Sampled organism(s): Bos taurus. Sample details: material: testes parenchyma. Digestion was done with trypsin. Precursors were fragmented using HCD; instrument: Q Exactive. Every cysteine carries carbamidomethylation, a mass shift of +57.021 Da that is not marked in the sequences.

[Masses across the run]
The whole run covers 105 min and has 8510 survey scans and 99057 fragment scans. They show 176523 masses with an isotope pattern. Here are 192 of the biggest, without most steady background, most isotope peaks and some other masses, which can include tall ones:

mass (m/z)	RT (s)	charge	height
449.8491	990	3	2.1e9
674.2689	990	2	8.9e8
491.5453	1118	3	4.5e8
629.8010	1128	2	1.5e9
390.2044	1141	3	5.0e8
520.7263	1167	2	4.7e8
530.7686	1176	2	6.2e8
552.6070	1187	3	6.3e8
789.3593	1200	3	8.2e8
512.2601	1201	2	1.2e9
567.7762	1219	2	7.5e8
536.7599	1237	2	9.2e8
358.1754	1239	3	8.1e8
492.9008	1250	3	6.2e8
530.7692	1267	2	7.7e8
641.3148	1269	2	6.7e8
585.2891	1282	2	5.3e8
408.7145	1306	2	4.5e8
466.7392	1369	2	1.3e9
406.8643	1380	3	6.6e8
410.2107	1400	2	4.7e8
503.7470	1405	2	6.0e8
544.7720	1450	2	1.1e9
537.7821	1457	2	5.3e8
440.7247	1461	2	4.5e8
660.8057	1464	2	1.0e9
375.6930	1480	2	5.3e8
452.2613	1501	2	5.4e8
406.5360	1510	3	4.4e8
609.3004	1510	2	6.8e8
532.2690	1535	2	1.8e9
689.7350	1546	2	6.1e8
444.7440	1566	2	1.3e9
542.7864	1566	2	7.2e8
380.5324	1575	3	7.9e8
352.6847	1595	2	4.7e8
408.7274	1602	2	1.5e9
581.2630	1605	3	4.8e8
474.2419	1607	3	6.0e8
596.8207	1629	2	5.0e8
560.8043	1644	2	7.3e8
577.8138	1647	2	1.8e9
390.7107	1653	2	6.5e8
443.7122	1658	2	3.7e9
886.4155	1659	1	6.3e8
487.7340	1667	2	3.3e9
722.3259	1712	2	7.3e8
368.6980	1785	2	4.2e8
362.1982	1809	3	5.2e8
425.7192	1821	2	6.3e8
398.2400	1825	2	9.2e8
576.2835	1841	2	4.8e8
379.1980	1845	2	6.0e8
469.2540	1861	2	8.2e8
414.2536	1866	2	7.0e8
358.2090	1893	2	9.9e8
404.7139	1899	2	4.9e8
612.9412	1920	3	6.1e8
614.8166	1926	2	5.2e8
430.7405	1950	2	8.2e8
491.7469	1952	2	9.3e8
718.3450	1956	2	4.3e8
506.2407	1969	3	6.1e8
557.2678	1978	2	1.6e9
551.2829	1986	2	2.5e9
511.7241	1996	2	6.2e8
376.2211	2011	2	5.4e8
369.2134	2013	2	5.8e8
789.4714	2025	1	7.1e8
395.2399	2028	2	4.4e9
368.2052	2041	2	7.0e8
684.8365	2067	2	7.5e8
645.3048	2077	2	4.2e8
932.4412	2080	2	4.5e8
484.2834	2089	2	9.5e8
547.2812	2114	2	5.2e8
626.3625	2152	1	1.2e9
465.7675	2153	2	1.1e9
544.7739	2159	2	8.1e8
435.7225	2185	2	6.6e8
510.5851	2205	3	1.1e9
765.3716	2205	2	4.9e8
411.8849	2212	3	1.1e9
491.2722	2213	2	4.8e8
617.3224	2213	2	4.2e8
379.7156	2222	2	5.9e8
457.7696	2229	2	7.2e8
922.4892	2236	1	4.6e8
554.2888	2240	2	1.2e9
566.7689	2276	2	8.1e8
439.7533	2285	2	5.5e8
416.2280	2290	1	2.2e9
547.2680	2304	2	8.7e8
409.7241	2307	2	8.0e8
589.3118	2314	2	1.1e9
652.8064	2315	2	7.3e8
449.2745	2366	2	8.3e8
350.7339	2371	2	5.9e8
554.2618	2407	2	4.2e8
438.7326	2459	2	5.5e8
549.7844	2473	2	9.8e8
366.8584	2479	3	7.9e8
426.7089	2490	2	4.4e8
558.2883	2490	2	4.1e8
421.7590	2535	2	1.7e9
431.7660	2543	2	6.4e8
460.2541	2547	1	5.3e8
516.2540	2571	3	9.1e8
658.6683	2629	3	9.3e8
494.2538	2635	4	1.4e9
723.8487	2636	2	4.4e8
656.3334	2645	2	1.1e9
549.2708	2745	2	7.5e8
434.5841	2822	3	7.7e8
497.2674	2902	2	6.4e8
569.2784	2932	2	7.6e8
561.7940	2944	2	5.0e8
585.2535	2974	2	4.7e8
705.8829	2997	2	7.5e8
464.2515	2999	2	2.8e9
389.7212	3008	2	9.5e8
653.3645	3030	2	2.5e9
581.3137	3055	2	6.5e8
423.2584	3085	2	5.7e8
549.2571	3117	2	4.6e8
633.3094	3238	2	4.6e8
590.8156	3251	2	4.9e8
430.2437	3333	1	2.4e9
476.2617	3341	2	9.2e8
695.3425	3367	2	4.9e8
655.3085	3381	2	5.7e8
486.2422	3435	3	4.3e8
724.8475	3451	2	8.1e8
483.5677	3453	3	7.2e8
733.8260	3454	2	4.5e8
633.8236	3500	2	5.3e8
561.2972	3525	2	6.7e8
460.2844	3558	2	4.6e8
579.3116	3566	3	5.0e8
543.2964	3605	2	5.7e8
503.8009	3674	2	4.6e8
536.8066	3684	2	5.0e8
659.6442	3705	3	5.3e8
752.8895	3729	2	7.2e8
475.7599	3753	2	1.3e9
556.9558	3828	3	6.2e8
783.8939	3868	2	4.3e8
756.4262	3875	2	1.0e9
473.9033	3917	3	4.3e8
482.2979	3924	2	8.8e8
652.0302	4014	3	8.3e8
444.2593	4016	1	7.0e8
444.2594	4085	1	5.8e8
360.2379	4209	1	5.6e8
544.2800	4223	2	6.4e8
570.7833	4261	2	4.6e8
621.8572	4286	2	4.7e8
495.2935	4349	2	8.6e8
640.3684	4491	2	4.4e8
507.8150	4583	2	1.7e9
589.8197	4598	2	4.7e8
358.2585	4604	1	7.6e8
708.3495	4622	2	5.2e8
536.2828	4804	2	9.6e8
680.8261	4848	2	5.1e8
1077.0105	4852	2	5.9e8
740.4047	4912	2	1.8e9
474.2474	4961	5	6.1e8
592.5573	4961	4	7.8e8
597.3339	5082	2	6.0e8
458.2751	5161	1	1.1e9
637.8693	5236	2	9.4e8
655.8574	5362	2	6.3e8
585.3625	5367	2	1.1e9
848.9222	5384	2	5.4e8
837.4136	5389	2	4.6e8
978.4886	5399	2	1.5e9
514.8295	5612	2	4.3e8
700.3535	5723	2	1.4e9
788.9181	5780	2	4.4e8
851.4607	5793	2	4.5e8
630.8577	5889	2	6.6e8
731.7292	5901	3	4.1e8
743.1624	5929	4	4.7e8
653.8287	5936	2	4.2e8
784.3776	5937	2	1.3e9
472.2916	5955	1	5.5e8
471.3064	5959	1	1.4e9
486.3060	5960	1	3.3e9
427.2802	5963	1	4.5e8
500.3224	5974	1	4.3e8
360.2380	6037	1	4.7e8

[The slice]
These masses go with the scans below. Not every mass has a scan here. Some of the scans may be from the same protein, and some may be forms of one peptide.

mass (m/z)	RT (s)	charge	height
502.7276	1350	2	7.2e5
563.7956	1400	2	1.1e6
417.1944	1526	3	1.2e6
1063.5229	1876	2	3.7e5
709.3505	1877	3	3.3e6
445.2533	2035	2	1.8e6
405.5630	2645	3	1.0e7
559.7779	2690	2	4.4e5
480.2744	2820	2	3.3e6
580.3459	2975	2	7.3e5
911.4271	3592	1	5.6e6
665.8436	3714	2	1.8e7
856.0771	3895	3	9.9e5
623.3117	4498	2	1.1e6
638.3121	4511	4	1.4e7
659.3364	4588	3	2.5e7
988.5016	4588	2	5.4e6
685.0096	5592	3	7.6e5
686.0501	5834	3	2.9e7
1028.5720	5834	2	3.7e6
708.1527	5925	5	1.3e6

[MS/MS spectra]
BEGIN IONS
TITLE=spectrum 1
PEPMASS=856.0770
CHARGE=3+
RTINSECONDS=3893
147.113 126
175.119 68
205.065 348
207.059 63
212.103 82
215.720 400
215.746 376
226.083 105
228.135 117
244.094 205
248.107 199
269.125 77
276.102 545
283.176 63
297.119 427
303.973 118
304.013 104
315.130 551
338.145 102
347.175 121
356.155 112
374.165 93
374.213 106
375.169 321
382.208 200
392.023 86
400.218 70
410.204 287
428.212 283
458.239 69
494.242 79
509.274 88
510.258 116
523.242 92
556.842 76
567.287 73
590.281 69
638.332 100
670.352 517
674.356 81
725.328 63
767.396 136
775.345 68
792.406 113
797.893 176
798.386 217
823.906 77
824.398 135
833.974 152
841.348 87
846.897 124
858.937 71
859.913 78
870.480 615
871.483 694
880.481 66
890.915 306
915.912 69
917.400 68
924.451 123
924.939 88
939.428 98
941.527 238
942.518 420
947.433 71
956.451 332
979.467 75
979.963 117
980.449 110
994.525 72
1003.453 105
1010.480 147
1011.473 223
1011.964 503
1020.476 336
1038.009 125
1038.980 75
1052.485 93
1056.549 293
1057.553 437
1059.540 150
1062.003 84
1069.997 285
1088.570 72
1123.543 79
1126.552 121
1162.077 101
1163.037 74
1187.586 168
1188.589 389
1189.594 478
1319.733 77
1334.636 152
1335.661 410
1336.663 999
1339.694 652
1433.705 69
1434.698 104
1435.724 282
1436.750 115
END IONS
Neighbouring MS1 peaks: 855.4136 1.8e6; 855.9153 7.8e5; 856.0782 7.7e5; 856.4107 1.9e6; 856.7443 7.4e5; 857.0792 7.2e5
Likeliest peptide: ENALVQMADGSQAQLAM[+15.9949]SHLNGHK
Estimated confidence: high
Labelled peaks: y1 at 147.113, b2-18 at 226.083, b2 at 244.094, b3-18 at 297.119, b3 at 315.130, a4 at 400.218, b4-18 at 410.204, b4 at 428.212, b5-18 at 509.274, b5-17 at 510.258, y7 at 792.406, y15(2+) at 797.893, y16-17(2+) at 846.897, y17(2+) at 890.915, y18-64(2+) at 924.451, y8 at 939.428, y18-18(2+) at 947.433, y18(2+) at 956.451, y9 at 1010.480, b10-18 at 1011.473, y19-17(2+) at 1011.964, y19(2+) at 1020.476, y20-64(2+) at 1038.009, y20(2+) at 1069.997, y21(2+) at 1126.552, y22(2+) at 1162.077, y13-17 at 1433.705, y13-17+i at 1434.698
Apparently also in the isolation window: M[+15.9949]GAVFMDAPVSGGVGAAR (2+), giving y1 at 175.119, b2 at 205.065, b3 at 276.102, y4 at 374.213, b4 at 375.169, y8 at 674.356, y10 at 870.480, y12 at 1056.549, y13 at 1187.586

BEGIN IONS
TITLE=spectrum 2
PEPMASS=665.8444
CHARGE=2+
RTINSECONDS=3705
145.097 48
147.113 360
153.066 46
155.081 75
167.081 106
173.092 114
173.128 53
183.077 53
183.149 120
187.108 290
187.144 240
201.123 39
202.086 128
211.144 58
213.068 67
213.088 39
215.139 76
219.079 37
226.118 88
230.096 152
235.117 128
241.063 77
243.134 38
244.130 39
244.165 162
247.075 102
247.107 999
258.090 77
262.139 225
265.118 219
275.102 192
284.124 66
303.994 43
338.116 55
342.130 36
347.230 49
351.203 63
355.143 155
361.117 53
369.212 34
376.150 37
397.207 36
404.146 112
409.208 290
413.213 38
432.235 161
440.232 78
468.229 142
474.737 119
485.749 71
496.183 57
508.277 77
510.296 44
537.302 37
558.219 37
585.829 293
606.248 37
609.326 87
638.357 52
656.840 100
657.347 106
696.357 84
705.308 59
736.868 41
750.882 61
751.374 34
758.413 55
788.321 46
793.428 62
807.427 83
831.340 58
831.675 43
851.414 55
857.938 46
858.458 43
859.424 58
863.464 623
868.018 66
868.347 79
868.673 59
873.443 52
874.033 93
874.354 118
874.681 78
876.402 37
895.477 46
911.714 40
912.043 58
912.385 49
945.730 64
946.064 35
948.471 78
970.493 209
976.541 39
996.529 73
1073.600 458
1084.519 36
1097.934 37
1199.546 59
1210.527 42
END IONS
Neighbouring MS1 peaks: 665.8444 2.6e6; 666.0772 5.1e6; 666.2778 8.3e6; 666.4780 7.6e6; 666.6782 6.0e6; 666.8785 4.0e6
Likeliest peptide: CPPLPQSAFSVK
Estimated confidence: very high
Labelled peaks: y1 at 147.113, a2 at 230.096, b2 at 258.090, b3 at 355.143, y8(2+) at 432.235, a4 at 440.232, b4 at 468.229, y10(2+) at 537.302, y11(2+) at 585.829, y6 at 638.357, p-18(2+) at 656.840, p-18(2+)+i at 657.347, b8 at 851.414, y8 at 863.464, y9 at 976.541, y10 at 1073.600
Apparently also in the isolation window: MDNPDTFYSLK (2+), giving b2 at 247.075, y3 at 347.230, b3 at 361.117, y4 at 510.296, y6 at 758.413, y8 at 970.493

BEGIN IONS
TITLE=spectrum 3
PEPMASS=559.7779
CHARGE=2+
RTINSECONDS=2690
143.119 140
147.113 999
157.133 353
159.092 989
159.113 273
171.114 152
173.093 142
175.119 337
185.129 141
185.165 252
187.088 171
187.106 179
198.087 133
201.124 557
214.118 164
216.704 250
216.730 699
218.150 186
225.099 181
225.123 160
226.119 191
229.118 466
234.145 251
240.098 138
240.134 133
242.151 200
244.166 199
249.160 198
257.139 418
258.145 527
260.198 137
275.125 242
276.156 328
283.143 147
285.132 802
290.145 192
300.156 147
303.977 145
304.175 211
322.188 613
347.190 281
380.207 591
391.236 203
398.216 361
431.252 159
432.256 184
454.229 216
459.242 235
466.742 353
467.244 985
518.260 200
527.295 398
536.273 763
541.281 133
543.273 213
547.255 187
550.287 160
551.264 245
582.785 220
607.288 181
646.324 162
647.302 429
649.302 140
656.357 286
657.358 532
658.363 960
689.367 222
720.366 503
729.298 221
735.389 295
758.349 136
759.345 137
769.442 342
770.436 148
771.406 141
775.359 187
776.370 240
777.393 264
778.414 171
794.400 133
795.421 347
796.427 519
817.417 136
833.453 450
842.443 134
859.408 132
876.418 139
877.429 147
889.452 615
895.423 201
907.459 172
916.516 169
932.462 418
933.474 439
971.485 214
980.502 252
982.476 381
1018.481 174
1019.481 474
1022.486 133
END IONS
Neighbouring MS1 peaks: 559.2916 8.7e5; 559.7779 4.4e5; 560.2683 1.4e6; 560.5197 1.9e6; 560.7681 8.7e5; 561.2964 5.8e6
Likeliest peptide: VSDQWNELK
Estimated confidence: high
Labelled peaks: y1 at 147.113, imm W at 159.092, a2 at 159.113, b2 at 187.106, y2 at 260.198, p-17(2+) at 551.264, y5 at 689.367, y6 at 817.417, y7 at 932.462, y8 at 1019.481

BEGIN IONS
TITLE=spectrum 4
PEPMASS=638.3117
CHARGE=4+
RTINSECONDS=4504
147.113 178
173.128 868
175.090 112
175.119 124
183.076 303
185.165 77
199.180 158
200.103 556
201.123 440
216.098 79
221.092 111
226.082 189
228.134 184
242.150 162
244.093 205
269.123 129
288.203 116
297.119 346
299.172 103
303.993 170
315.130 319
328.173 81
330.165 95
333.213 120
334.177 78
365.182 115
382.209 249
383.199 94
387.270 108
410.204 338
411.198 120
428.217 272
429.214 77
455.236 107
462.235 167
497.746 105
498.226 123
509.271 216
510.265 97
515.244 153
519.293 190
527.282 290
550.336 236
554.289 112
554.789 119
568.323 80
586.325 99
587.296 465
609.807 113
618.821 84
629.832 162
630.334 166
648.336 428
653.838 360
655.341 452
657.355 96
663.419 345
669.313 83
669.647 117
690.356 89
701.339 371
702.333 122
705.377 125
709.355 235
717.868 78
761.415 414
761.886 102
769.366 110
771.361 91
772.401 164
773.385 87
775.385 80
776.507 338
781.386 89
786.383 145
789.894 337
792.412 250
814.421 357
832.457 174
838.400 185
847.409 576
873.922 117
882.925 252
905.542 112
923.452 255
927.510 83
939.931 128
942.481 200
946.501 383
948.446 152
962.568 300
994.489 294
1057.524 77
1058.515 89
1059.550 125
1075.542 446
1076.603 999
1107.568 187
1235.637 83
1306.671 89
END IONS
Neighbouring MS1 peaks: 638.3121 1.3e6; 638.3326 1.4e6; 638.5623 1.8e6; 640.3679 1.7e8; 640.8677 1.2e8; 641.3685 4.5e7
Relative to scan 1, the neutral mass is about 15.99 Da lighter. The peaks in common include scan 1's b2, b3, b4, y1 and y7. Moved by the same mass, divided by the ion's charge: scan 1's y8 to 923.452, y9 to 994.489, y15(2+) to 789.894, y17(2+) to 882.925, y18(2+) to 948.446.
Likeliest peptide: ENALVQMADGSQAQLAMSHLNGHK
Estimated confidence: very high
Labelled peaks: y1 at 147.113, a2 at 216.098, b2-18 at 226.082, b2 at 244.093, b3-18 at 297.119, int(NAL) at 299.172, b3 at 315.130, b4-18 at 410.204, b4 at 428.217, y4 at 455.236, y9(2+) at 497.746, b5-18 at 509.271, b5 at 527.282, y10(2+) at 554.289, y10(2+)+i at 554.789, y5 at 568.323, y11-17(2+) at 609.807, y12(2+) at 653.838, b6 at 655.341, y6 at 705.377, y13-17(2+) at 709.355, y13(2+) at 717.868, y7-17 at 775.385, y15-17(2+) at 781.386, b7 at 786.383, y15(2+) at 789.894, y7 at 792.412, y16-18(2+) at 838.400, y16(2+) at 847.409, y17-18(2+) at 873.922, y17(2+) at 882.925, y8 at 923.452, y18-17(2+) at 939.931, y18(2+) at 948.446, y9 at 994.489, y10 at 1107.568, y11 at 1235.637, y12 at 1306.671
Apparently also in the isolation window: YGLQLNPEWR (2+), giving y1 at 175.119, b2 at 221.092, b3 at 334.177, b4 at 462.235, y4 at 587.296, y5 at 701.339, y6 at 814.421, y7 at 942.481

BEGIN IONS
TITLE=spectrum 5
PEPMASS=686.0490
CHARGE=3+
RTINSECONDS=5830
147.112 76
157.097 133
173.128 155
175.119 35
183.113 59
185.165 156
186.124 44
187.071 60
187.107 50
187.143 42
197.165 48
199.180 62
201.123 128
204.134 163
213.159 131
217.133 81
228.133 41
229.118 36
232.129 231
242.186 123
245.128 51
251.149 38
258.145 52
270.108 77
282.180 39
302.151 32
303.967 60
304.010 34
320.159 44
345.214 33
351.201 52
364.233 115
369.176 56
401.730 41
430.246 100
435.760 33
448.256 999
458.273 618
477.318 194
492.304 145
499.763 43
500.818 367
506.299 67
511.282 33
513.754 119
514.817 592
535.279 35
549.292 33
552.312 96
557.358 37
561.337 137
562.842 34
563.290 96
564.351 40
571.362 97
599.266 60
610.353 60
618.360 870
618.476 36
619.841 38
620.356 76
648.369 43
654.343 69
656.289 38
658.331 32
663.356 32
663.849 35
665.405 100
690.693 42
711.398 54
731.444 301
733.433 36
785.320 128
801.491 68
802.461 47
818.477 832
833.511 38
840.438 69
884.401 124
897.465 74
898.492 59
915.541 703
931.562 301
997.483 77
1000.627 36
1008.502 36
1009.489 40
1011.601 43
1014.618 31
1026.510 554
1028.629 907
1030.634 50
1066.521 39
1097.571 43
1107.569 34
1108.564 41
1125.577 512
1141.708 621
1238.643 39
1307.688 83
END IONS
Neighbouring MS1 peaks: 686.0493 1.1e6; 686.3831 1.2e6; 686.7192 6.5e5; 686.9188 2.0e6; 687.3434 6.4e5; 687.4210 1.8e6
Likeliest peptide: KLPGDVTEGEVISLGLPFGK
Estimated confidence: very high
Labelled peaks: y1 at 147.112, int(VT-28) at 173.128, int(VT-18) at 183.113, int(VI-28) at 185.165, y2-18 at 186.124, int(EG) at 187.071, y2-17 at 187.107, int(VT) at 201.123, y2 at 204.134, int(VI) at 213.159, int(PF-28) at 217.133, int(EV) at 229.118, b2 at 242.186, int(PF) at 245.128, int(SLG) at 258.145, int(PGD) at 270.108, int(PFG) at 302.151, y3 at 351.201, int(PGDV) at 369.176, y4-18 at 430.246, y4 at 448.256, b5 at 511.282, b10(2+) at 513.754, y5 at 561.337, b11(2+) at 563.290, int(PGDVTE) at 599.266, b6 at 610.353, y6 at 618.360, b12(2+) at 619.841, b13-18(2+) at 654.343, b13(2+) at 663.356, b7 at 711.398, y7 at 731.444, y8 at 818.477, b8 at 840.438, b9 at 897.465, y9 at 931.562, b10-18 at 1008.502, b10-17 at 1009.489, b10 at 1026.510, y10 at 1030.634, b11-18 at 1107.569, b11-17 at 1108.564, b11 at 1125.577, b12 at 1238.643, b13-18 at 1307.688

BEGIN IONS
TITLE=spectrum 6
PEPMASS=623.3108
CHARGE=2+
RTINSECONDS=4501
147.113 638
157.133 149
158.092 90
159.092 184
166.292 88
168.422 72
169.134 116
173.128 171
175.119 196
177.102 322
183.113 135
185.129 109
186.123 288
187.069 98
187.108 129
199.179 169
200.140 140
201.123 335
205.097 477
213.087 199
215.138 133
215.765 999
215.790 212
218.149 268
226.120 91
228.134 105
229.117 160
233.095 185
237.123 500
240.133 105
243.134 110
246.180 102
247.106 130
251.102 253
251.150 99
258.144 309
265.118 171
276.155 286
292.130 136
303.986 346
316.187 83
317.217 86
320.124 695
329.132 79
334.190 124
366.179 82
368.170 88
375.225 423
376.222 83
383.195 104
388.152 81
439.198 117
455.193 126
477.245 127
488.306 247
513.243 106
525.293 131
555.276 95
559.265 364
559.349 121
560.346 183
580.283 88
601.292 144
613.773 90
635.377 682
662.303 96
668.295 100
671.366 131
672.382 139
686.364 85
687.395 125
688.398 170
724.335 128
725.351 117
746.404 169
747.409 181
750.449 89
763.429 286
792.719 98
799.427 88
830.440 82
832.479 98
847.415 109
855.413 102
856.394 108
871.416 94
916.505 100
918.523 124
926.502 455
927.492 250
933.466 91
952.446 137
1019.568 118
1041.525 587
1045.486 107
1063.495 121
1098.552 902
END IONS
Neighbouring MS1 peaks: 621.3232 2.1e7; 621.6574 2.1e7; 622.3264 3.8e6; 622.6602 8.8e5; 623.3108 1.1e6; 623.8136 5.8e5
Likeliest peptide: FGDYQFLVEK
Estimated confidence: very high
Labelled peaks: y1 at 147.113, a2 at 177.102, b2 at 205.097, y2-18 at 258.144, y2 at 276.155, a3 at 292.130, b3 at 320.124, y3 at 375.225, int(YQF) at 439.198, y4 at 488.306, y5 at 635.377, y6-17 at 746.404, y6 at 763.429, y7 at 926.502, b8-18 at 952.446, y8 at 1041.525, y9 at 1098.552

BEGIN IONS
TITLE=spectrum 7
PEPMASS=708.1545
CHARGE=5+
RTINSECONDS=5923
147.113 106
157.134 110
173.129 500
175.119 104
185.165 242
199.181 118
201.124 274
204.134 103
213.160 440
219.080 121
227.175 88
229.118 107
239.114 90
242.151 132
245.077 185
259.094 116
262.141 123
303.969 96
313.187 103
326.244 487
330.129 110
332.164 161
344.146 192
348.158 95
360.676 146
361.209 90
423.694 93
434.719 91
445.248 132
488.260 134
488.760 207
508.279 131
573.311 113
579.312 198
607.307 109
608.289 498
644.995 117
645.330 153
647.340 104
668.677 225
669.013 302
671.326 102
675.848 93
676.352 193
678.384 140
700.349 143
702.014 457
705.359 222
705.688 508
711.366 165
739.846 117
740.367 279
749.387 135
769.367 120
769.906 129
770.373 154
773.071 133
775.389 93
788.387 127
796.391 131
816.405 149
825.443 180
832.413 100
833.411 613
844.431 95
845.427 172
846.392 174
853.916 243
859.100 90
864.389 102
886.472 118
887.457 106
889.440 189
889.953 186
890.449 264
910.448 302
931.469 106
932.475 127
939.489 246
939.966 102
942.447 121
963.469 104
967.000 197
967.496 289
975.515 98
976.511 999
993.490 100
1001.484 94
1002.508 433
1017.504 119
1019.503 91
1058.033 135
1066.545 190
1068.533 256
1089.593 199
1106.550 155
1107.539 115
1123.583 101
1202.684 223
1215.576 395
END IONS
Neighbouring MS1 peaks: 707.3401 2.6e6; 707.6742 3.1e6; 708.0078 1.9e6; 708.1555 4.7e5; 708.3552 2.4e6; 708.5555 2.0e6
Likeliest peptide: M[+15.9949]ALIQM[+15.9949]GSVEEAIQALIDLHNHDLGENHHLR
Estimated confidence: very high
Labelled peaks: y1 at 175.119, b2 at 219.080, int(AIQ) at 313.187, int(EEA) at 330.129, b3 at 332.164, b4 at 445.248, y8(2+) at 488.260, b5 at 573.311, y15(3+) at 607.307, y16(3+) at 644.995, y16(3+)+i at 645.330, y17(3+) at 668.677, y17(3+)+i at 669.013, y11(2+) at 671.326, y5 at 676.352, y18(3+) at 711.366, y12(2+) at 739.846, y6-17 at 788.387, y13(2+) at 796.391, b22(3+) at 816.405, y7-18 at 844.431, b8-18 at 846.392, y14(2+) at 853.916, b8 at 864.389, y15(2+) at 910.448, b9 at 963.469, y16(2+) at 967.000, y16(2+)+i at 967.496, y8 at 975.515, y17-18(2+) at 993.490, y17(2+) at 1002.508, y18-17(2+) at 1058.033, y18(2+) at 1066.545, b22-17(2+) at 1215.576
Apparently also in the isolation window: TVM[+15.9949]ENFVAFVDK (2+), giving y1 at 147.113, b2 at 201.124, y2 at 262.141, b3 at 348.158, y3 at 361.209, y4 at 508.279, y5 at 579.312, y6 at 678.384, y8 at 939.489, y9 at 1068.533

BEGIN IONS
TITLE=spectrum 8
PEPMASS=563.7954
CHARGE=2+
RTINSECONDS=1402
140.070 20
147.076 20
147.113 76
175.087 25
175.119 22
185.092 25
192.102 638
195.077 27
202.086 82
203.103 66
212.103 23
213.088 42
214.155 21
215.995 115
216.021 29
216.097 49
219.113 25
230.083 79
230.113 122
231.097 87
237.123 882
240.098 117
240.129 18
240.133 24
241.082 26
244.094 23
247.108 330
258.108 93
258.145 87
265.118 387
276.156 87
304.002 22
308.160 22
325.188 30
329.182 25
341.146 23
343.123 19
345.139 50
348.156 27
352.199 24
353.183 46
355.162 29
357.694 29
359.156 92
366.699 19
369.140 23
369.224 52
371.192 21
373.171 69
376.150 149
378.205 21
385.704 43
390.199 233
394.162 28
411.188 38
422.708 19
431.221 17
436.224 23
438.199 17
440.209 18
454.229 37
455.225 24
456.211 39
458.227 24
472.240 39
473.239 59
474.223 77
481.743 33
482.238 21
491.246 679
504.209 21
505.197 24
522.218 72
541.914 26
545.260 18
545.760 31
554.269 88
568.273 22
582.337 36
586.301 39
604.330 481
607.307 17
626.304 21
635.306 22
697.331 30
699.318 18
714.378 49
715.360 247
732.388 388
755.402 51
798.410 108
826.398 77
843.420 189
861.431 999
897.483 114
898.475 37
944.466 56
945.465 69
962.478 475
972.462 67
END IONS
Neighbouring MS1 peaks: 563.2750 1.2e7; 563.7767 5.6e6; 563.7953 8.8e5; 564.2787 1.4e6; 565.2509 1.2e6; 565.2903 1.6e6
Likeliest peptide: TQVSEAAAPPR
Estimated confidence: high
Labelled peaks: y1 at 175.119, b2-18 at 212.103, b2-17 at 213.088, b2 at 230.113, b3 at 329.182, y3-17 at 352.199, y3 at 369.224, b5 at 545.260, y6 at 582.337, y8 at 798.410, y9 at 897.483

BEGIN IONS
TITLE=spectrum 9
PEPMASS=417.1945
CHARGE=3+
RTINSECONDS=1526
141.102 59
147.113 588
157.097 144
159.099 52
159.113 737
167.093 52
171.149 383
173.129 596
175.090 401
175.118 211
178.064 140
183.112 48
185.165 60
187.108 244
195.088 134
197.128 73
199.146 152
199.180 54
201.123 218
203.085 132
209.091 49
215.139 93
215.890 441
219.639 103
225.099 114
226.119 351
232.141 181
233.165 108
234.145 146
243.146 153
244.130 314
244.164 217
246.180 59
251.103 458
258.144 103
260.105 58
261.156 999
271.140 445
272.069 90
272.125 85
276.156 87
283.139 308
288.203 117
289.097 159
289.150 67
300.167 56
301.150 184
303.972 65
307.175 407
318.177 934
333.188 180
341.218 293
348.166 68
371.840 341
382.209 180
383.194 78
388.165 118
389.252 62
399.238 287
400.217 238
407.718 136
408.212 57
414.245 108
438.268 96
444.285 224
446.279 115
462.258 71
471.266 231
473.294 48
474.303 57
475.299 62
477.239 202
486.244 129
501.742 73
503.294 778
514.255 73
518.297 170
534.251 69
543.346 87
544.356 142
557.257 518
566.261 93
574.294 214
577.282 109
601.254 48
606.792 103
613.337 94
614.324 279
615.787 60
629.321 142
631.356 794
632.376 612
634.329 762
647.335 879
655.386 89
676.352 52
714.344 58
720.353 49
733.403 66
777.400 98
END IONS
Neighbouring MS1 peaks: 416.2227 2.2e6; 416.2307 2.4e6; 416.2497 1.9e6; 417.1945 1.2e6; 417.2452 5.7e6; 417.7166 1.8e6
Likeliest peptide: DYGHTVDSVEK
Estimated confidence: high
Labelled peaks: y1 at 147.113, a2 at 251.103, y2-18 at 258.144, y2 at 276.156, y4 at 462.258, y9-18(2+) at 477.239, y9(2+) at 486.244, y5 at 577.282, y6 at 676.352, y7 at 777.400

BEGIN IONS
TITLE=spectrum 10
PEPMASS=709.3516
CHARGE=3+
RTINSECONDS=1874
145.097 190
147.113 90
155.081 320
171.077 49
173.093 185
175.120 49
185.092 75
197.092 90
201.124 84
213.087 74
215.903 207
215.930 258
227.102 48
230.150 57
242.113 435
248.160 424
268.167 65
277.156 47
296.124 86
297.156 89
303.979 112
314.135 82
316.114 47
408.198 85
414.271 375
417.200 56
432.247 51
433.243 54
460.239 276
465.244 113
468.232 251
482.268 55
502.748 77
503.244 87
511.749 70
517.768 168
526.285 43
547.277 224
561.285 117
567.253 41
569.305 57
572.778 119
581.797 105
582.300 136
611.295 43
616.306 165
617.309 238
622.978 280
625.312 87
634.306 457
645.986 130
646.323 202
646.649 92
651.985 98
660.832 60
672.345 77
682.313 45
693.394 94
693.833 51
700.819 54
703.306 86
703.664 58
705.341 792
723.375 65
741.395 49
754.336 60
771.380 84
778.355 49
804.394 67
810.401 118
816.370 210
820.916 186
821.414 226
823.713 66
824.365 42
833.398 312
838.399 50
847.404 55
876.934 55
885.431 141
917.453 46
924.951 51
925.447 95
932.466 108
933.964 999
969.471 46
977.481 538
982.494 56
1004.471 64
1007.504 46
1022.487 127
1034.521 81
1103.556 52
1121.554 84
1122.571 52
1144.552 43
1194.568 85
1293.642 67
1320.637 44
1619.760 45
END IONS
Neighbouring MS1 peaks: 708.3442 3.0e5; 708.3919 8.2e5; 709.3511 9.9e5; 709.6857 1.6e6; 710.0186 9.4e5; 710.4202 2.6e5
Likeliest peptide: ATSPEVRPGSPDVQASSPDTK
Estimated confidence: very high
Labelled peaks: a2 at 145.097, y1 at 147.113, b2-18 at 155.081, b2 at 173.093, int(SP) at 185.092, int(PD) at 213.087, int(PE) at 227.102, y2-18 at 230.150, b3-18 at 242.113, y2 at 248.160, int(SPE-18) at 296.124, int(SPE) at 314.135, y8-18(2+) at 408.198, y8(2+) at 417.200, y4 at 460.239, int(PEVR) at 482.268, y5 at 547.277, y11(2+) at 572.778, y18(3+) at 622.978, y6 at 634.306, y19(3+) at 651.985, p-17(3+) at 703.664, y7 at 705.341, b7-18 at 723.375, b7 at 741.395, y15(2+) at 771.380, y8-17 at 816.370, y16(2+) at 820.916, b8-17 at 821.414, y8 at 833.398, y17-17(2+) at 876.934, y17(2+) at 885.431, y18-18(2+) at 924.951, y18-17(2+) at 925.447, y9 at 932.466, y18(2+) at 933.964, y19(2+) at 977.481, b10 at 982.494, y11 at 1144.552, b12 at 1194.568, b13 at 1293.642

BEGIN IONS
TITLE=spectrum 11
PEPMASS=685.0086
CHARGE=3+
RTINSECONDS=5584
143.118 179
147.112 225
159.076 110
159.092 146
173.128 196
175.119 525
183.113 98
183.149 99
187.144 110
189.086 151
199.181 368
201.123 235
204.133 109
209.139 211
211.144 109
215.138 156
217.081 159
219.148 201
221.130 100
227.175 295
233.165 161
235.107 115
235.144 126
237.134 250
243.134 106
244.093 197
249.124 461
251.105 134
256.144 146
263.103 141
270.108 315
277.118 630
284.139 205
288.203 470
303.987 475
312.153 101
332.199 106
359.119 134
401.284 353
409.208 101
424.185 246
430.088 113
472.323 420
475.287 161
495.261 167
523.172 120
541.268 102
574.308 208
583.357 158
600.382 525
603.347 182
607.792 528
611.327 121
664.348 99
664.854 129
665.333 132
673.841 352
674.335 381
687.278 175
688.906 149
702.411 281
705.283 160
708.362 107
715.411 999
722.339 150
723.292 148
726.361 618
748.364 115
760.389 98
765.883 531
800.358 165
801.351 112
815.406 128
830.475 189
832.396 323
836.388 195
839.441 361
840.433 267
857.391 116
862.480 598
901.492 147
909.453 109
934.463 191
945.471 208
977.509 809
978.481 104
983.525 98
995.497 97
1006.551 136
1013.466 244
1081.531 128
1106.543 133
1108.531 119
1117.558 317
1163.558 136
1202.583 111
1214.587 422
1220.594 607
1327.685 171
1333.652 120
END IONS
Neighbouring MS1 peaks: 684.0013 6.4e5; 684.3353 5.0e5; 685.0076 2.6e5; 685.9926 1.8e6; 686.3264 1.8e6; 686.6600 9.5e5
Likeliest peptide: HVINFDLPGDIEEYVHR
Estimated confidence: very high
Labelled peaks: y1 at 175.119, a2 at 209.139, b2 at 237.134, y4 at 574.308, y10(2+) at 607.792, b5 at 611.327, y11(2+) at 664.348, y11(2+)+i at 664.854, b6 at 726.361, y6 at 832.396, b7 at 839.441, y7 at 945.471, b10 at 1108.531, y10 at 1214.587, y11 at 1327.685, b12-17 at 1333.652
Apparently also in the isolation window: STNGDTFLGGEDFDQALLR (3+), giving b2 at 189.086, y2 at 288.203, y3 at 401.284, y4 at 472.323, y5 at 600.382, y6 at 715.411, b7 at 723.292, y7 at 862.480, y8 at 977.509, y9 at 1106.543, y11 at 1220.594

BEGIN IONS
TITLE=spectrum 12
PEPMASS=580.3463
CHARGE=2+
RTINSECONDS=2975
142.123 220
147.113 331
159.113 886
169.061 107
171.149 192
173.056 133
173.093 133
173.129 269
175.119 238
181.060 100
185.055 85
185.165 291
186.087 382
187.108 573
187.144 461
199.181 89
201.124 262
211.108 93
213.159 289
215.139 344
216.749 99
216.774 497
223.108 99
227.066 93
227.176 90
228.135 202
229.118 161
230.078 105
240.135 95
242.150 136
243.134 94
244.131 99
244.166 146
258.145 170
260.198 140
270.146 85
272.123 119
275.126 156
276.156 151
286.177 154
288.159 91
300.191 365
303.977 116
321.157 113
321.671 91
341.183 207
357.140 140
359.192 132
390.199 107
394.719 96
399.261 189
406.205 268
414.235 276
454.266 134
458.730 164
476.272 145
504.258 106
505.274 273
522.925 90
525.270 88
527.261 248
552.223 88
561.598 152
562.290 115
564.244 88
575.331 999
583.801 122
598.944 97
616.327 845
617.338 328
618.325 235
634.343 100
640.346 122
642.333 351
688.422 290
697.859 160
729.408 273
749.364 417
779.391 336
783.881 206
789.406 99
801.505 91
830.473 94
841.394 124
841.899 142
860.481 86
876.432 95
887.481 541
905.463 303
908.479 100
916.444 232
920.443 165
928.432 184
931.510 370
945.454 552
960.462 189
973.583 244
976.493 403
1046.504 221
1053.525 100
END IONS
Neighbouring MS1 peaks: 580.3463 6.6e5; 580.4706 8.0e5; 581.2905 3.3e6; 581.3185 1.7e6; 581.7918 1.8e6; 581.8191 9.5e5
Likeliest peptide: SVTALLPPHPK
Estimated confidence: very high
Labelled peaks: y1 at 147.113, a2 at 159.113, b2 at 187.108, y2 at 244.166, b3-18 at 270.146, b3 at 288.159, b4-18 at 341.183, b4 at 359.192, b5-18 at 454.266, y5 at 575.331, y6 at 688.422, y7 at 801.505, y9 at 973.583

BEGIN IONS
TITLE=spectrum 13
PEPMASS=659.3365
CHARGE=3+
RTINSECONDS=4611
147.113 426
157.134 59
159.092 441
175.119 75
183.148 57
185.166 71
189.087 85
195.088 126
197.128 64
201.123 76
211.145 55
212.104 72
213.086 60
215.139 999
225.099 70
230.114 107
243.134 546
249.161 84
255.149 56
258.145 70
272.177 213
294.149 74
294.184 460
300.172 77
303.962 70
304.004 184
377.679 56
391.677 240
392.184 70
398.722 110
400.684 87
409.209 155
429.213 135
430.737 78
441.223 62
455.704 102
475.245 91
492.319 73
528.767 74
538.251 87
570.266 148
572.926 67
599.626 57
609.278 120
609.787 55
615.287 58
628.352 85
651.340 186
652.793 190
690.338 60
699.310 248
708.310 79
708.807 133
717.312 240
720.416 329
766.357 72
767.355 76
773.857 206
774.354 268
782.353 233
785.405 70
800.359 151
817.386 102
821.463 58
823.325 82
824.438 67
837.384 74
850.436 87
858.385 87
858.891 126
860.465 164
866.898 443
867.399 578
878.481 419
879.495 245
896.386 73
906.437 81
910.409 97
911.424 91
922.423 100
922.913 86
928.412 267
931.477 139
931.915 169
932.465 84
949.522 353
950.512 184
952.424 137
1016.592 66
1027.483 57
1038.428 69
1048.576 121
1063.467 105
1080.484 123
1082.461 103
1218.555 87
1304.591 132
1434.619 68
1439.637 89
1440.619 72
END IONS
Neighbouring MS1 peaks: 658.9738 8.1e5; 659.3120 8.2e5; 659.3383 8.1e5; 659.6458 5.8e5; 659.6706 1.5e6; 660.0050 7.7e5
Likeliest peptide: GHVFEETQVAGTPMFVVK
Estimated confidence: very high
Labelled peaks: y1 at 147.113, b2 at 195.088, int(AGT-18) at 212.104, int(AGT) at 230.114, b7-18(2+) at 391.677, b7(2+) at 400.684, y8-18(2+) at 430.737, b4 at 441.223, b8-18(2+) at 455.704, y4 at 492.319, b5 at 570.266, b6 at 699.310, y6 at 720.416, b7-18 at 782.353, b7 at 800.359, y7 at 821.463, y8-18 at 860.465, y8 at 878.481, b17-18(2+) at 906.437, b8-18 at 910.409, b8 at 928.412, y9 at 949.522, b9 at 1027.483, y10 at 1048.576
Apparently also in the isolation window: IEWLESHQDADIEDFK (3+), giving b2 at 243.134, y2 at 294.184, y3 at 409.209, b3 at 429.213, y4 at 538.251, y5 at 651.340, y8 at 952.424, y9 at 1080.484

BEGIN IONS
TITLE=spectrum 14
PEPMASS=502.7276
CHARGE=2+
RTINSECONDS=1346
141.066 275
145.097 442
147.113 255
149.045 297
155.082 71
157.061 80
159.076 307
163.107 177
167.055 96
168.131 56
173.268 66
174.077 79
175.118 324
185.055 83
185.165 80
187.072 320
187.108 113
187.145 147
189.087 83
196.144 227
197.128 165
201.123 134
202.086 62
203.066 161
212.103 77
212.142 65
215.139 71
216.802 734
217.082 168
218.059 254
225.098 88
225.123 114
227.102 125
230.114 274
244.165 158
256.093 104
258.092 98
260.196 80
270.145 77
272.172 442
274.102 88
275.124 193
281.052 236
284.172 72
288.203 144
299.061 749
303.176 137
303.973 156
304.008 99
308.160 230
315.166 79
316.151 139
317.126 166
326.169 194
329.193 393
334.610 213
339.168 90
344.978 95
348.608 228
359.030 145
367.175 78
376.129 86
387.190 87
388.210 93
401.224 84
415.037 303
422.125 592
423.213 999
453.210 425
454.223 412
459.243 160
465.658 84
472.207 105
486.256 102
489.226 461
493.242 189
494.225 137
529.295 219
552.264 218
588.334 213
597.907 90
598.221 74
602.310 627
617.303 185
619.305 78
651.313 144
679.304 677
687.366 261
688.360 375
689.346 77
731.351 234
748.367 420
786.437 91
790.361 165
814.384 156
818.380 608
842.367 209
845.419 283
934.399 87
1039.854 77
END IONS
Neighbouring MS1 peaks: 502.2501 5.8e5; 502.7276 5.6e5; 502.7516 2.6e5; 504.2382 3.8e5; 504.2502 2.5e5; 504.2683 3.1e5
Likeliest peptide: ADSELCGPR
Estimated confidence: very high
Labelled peaks: a2 at 159.076, y1 at 175.118, b2 at 187.072, b3-18 at 256.093, y2 at 272.172, b3 at 274.102, y3 at 329.193, y4 at 489.226, y5 at 602.310, y6 at 731.351, y7 at 818.380

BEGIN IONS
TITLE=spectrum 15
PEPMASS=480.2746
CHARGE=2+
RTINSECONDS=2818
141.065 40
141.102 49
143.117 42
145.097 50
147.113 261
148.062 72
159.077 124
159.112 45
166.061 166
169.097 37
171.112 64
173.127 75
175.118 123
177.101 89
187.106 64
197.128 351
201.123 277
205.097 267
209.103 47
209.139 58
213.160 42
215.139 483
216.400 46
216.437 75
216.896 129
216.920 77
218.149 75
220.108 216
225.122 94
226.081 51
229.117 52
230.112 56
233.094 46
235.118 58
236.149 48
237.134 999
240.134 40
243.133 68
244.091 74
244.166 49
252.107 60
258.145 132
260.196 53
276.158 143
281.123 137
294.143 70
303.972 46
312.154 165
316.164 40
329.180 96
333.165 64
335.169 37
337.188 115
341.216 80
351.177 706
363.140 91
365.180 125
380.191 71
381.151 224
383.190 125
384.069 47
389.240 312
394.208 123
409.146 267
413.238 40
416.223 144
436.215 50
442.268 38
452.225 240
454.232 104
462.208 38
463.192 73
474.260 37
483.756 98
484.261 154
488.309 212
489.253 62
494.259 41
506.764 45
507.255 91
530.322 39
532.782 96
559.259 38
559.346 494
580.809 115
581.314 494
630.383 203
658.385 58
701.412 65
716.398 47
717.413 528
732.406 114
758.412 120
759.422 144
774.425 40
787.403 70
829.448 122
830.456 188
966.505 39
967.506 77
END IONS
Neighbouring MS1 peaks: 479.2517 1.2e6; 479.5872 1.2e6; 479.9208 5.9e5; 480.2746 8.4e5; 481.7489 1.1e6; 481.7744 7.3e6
Likeliest peptide: ELSAAVLEK
Estimated confidence: very high
Labelled peaks: y1 at 147.113, a2 at 215.139, b2-18 at 225.122, int(SAA) at 230.112, b2 at 243.133, y2-18 at 258.145, y2 at 276.158, b3-18 at 312.154, int(SAAV) at 329.180, b4-18 at 383.190, y3 at 389.240, int(AVLE) at 413.238, b5-18 at 454.232, y4 at 488.309, y5 at 559.346, y6 at 630.383, y7 at 717.413

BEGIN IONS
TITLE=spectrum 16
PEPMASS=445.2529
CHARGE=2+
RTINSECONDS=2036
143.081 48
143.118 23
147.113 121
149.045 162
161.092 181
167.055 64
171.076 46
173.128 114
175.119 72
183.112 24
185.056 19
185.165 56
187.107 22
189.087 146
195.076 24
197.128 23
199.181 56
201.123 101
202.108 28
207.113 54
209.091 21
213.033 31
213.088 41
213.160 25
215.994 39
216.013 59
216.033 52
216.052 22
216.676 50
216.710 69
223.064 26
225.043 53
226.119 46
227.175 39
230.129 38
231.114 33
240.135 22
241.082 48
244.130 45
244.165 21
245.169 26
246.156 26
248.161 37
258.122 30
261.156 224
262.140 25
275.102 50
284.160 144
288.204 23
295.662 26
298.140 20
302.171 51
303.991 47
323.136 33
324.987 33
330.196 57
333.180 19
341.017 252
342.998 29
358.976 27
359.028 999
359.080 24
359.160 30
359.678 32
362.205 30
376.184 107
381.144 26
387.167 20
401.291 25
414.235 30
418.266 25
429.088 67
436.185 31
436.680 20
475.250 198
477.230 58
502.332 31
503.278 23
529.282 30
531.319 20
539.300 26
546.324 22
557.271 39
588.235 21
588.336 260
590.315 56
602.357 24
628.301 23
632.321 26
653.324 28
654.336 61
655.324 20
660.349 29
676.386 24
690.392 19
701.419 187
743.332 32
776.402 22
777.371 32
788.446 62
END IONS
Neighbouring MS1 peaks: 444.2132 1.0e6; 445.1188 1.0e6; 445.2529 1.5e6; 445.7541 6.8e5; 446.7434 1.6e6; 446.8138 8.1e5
Likeliest peptide: TSLLVDNK
Estimated confidence: very high
Labelled peaks: y1 at 147.113, a2 at 161.092, b2-18 at 171.076, b2 at 189.087, y2-17 at 244.130, y2 at 261.156, b3-18 at 284.160, b3 at 302.171, y3-17 at 359.160, y3 at 376.184, y4 at 475.250, y5 at 588.336, y6 at 701.419, y7 at 788.446

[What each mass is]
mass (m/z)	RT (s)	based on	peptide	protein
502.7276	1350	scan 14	ADSELCGPR	Protein HP-25 homolog 1 (Q2KIX7)
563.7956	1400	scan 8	TQVSEAAAPPR	SURF6
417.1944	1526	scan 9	DYGHTVDSVEK	SPTB
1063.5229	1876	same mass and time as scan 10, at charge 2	ATSPEVRPGSPDVQASSPDTK	PGLYRP2
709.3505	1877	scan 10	ATSPEVRPGSPDVQASSPDTK	PGLYRP2
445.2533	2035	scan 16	TSLLVDNK	TIFA
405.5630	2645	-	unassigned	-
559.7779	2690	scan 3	VSDQWNELK	SPTB
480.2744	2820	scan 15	ELSAAVLEK	SURF6
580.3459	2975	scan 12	SVTALLPPHPK	MSR1
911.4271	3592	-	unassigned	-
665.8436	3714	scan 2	CPPLPQSAFSVK	Protein HP-25 homolog 1 (Q2KIX7)
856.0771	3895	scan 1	ENALVQMADGSQAQLAM[+15.9949]SHLNGHK	PTBP1
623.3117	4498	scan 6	FGDYQFLVEK	TIFA
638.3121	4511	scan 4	ENALVQMADGSQAQLAMSHLNGHK	PTBP1
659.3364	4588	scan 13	GHVFEETQVAGTPMFVVK	EEF2
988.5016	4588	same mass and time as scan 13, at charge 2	GHVFEETQVAGTPMFVVK	EEF2
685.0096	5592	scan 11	HVINFDLPGDIEEYVHR	a variant or close relative of DDX3X
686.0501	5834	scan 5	KLPGDVTEGEVISLGLPFGK	PTBP1
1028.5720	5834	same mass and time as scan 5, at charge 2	KLPGDVTEGEVISLGLPFGK	PTBP1
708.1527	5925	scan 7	M[+15.9949]ALIQM[+15.9949]GSVEEAIQALIDLHNHDLGENHHLR	PTBP1

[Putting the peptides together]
- Scans 1, 4, 5 and 7: 3 peptides of Polypyrimidine tract-binding protein 1 (PTBP1, Q8WN55). These scans cover residues 65-84, 401-424 and 519-549 of its 557 residues.
- Scans 2 and 14: 2 peptides of Protein HP-25 homolog 1 (Q2KIX7). These scans cover residues 34-42 and 81-92 of its 212 residues.
- Scans 3 and 9: 2 peptides of Spectrin beta chain (SPTB, F1MKE9). These scans cover residues 721-729 and 2036-2046 of its 2331 residues.
- Scans 6 and 16: 2 peptides of TRAF-interacting protein with FHA domain-containing protein A (TIFA, A2VDM0). These scans cover residues 95-102 and 120-129 of its 185 residues.
- Scans 8 and 15: 2 peptides of Surfeit locus protein 6 (SURF6, Q0VCY3). These scans cover residues 35-45 and 131-139 of its 353 residues.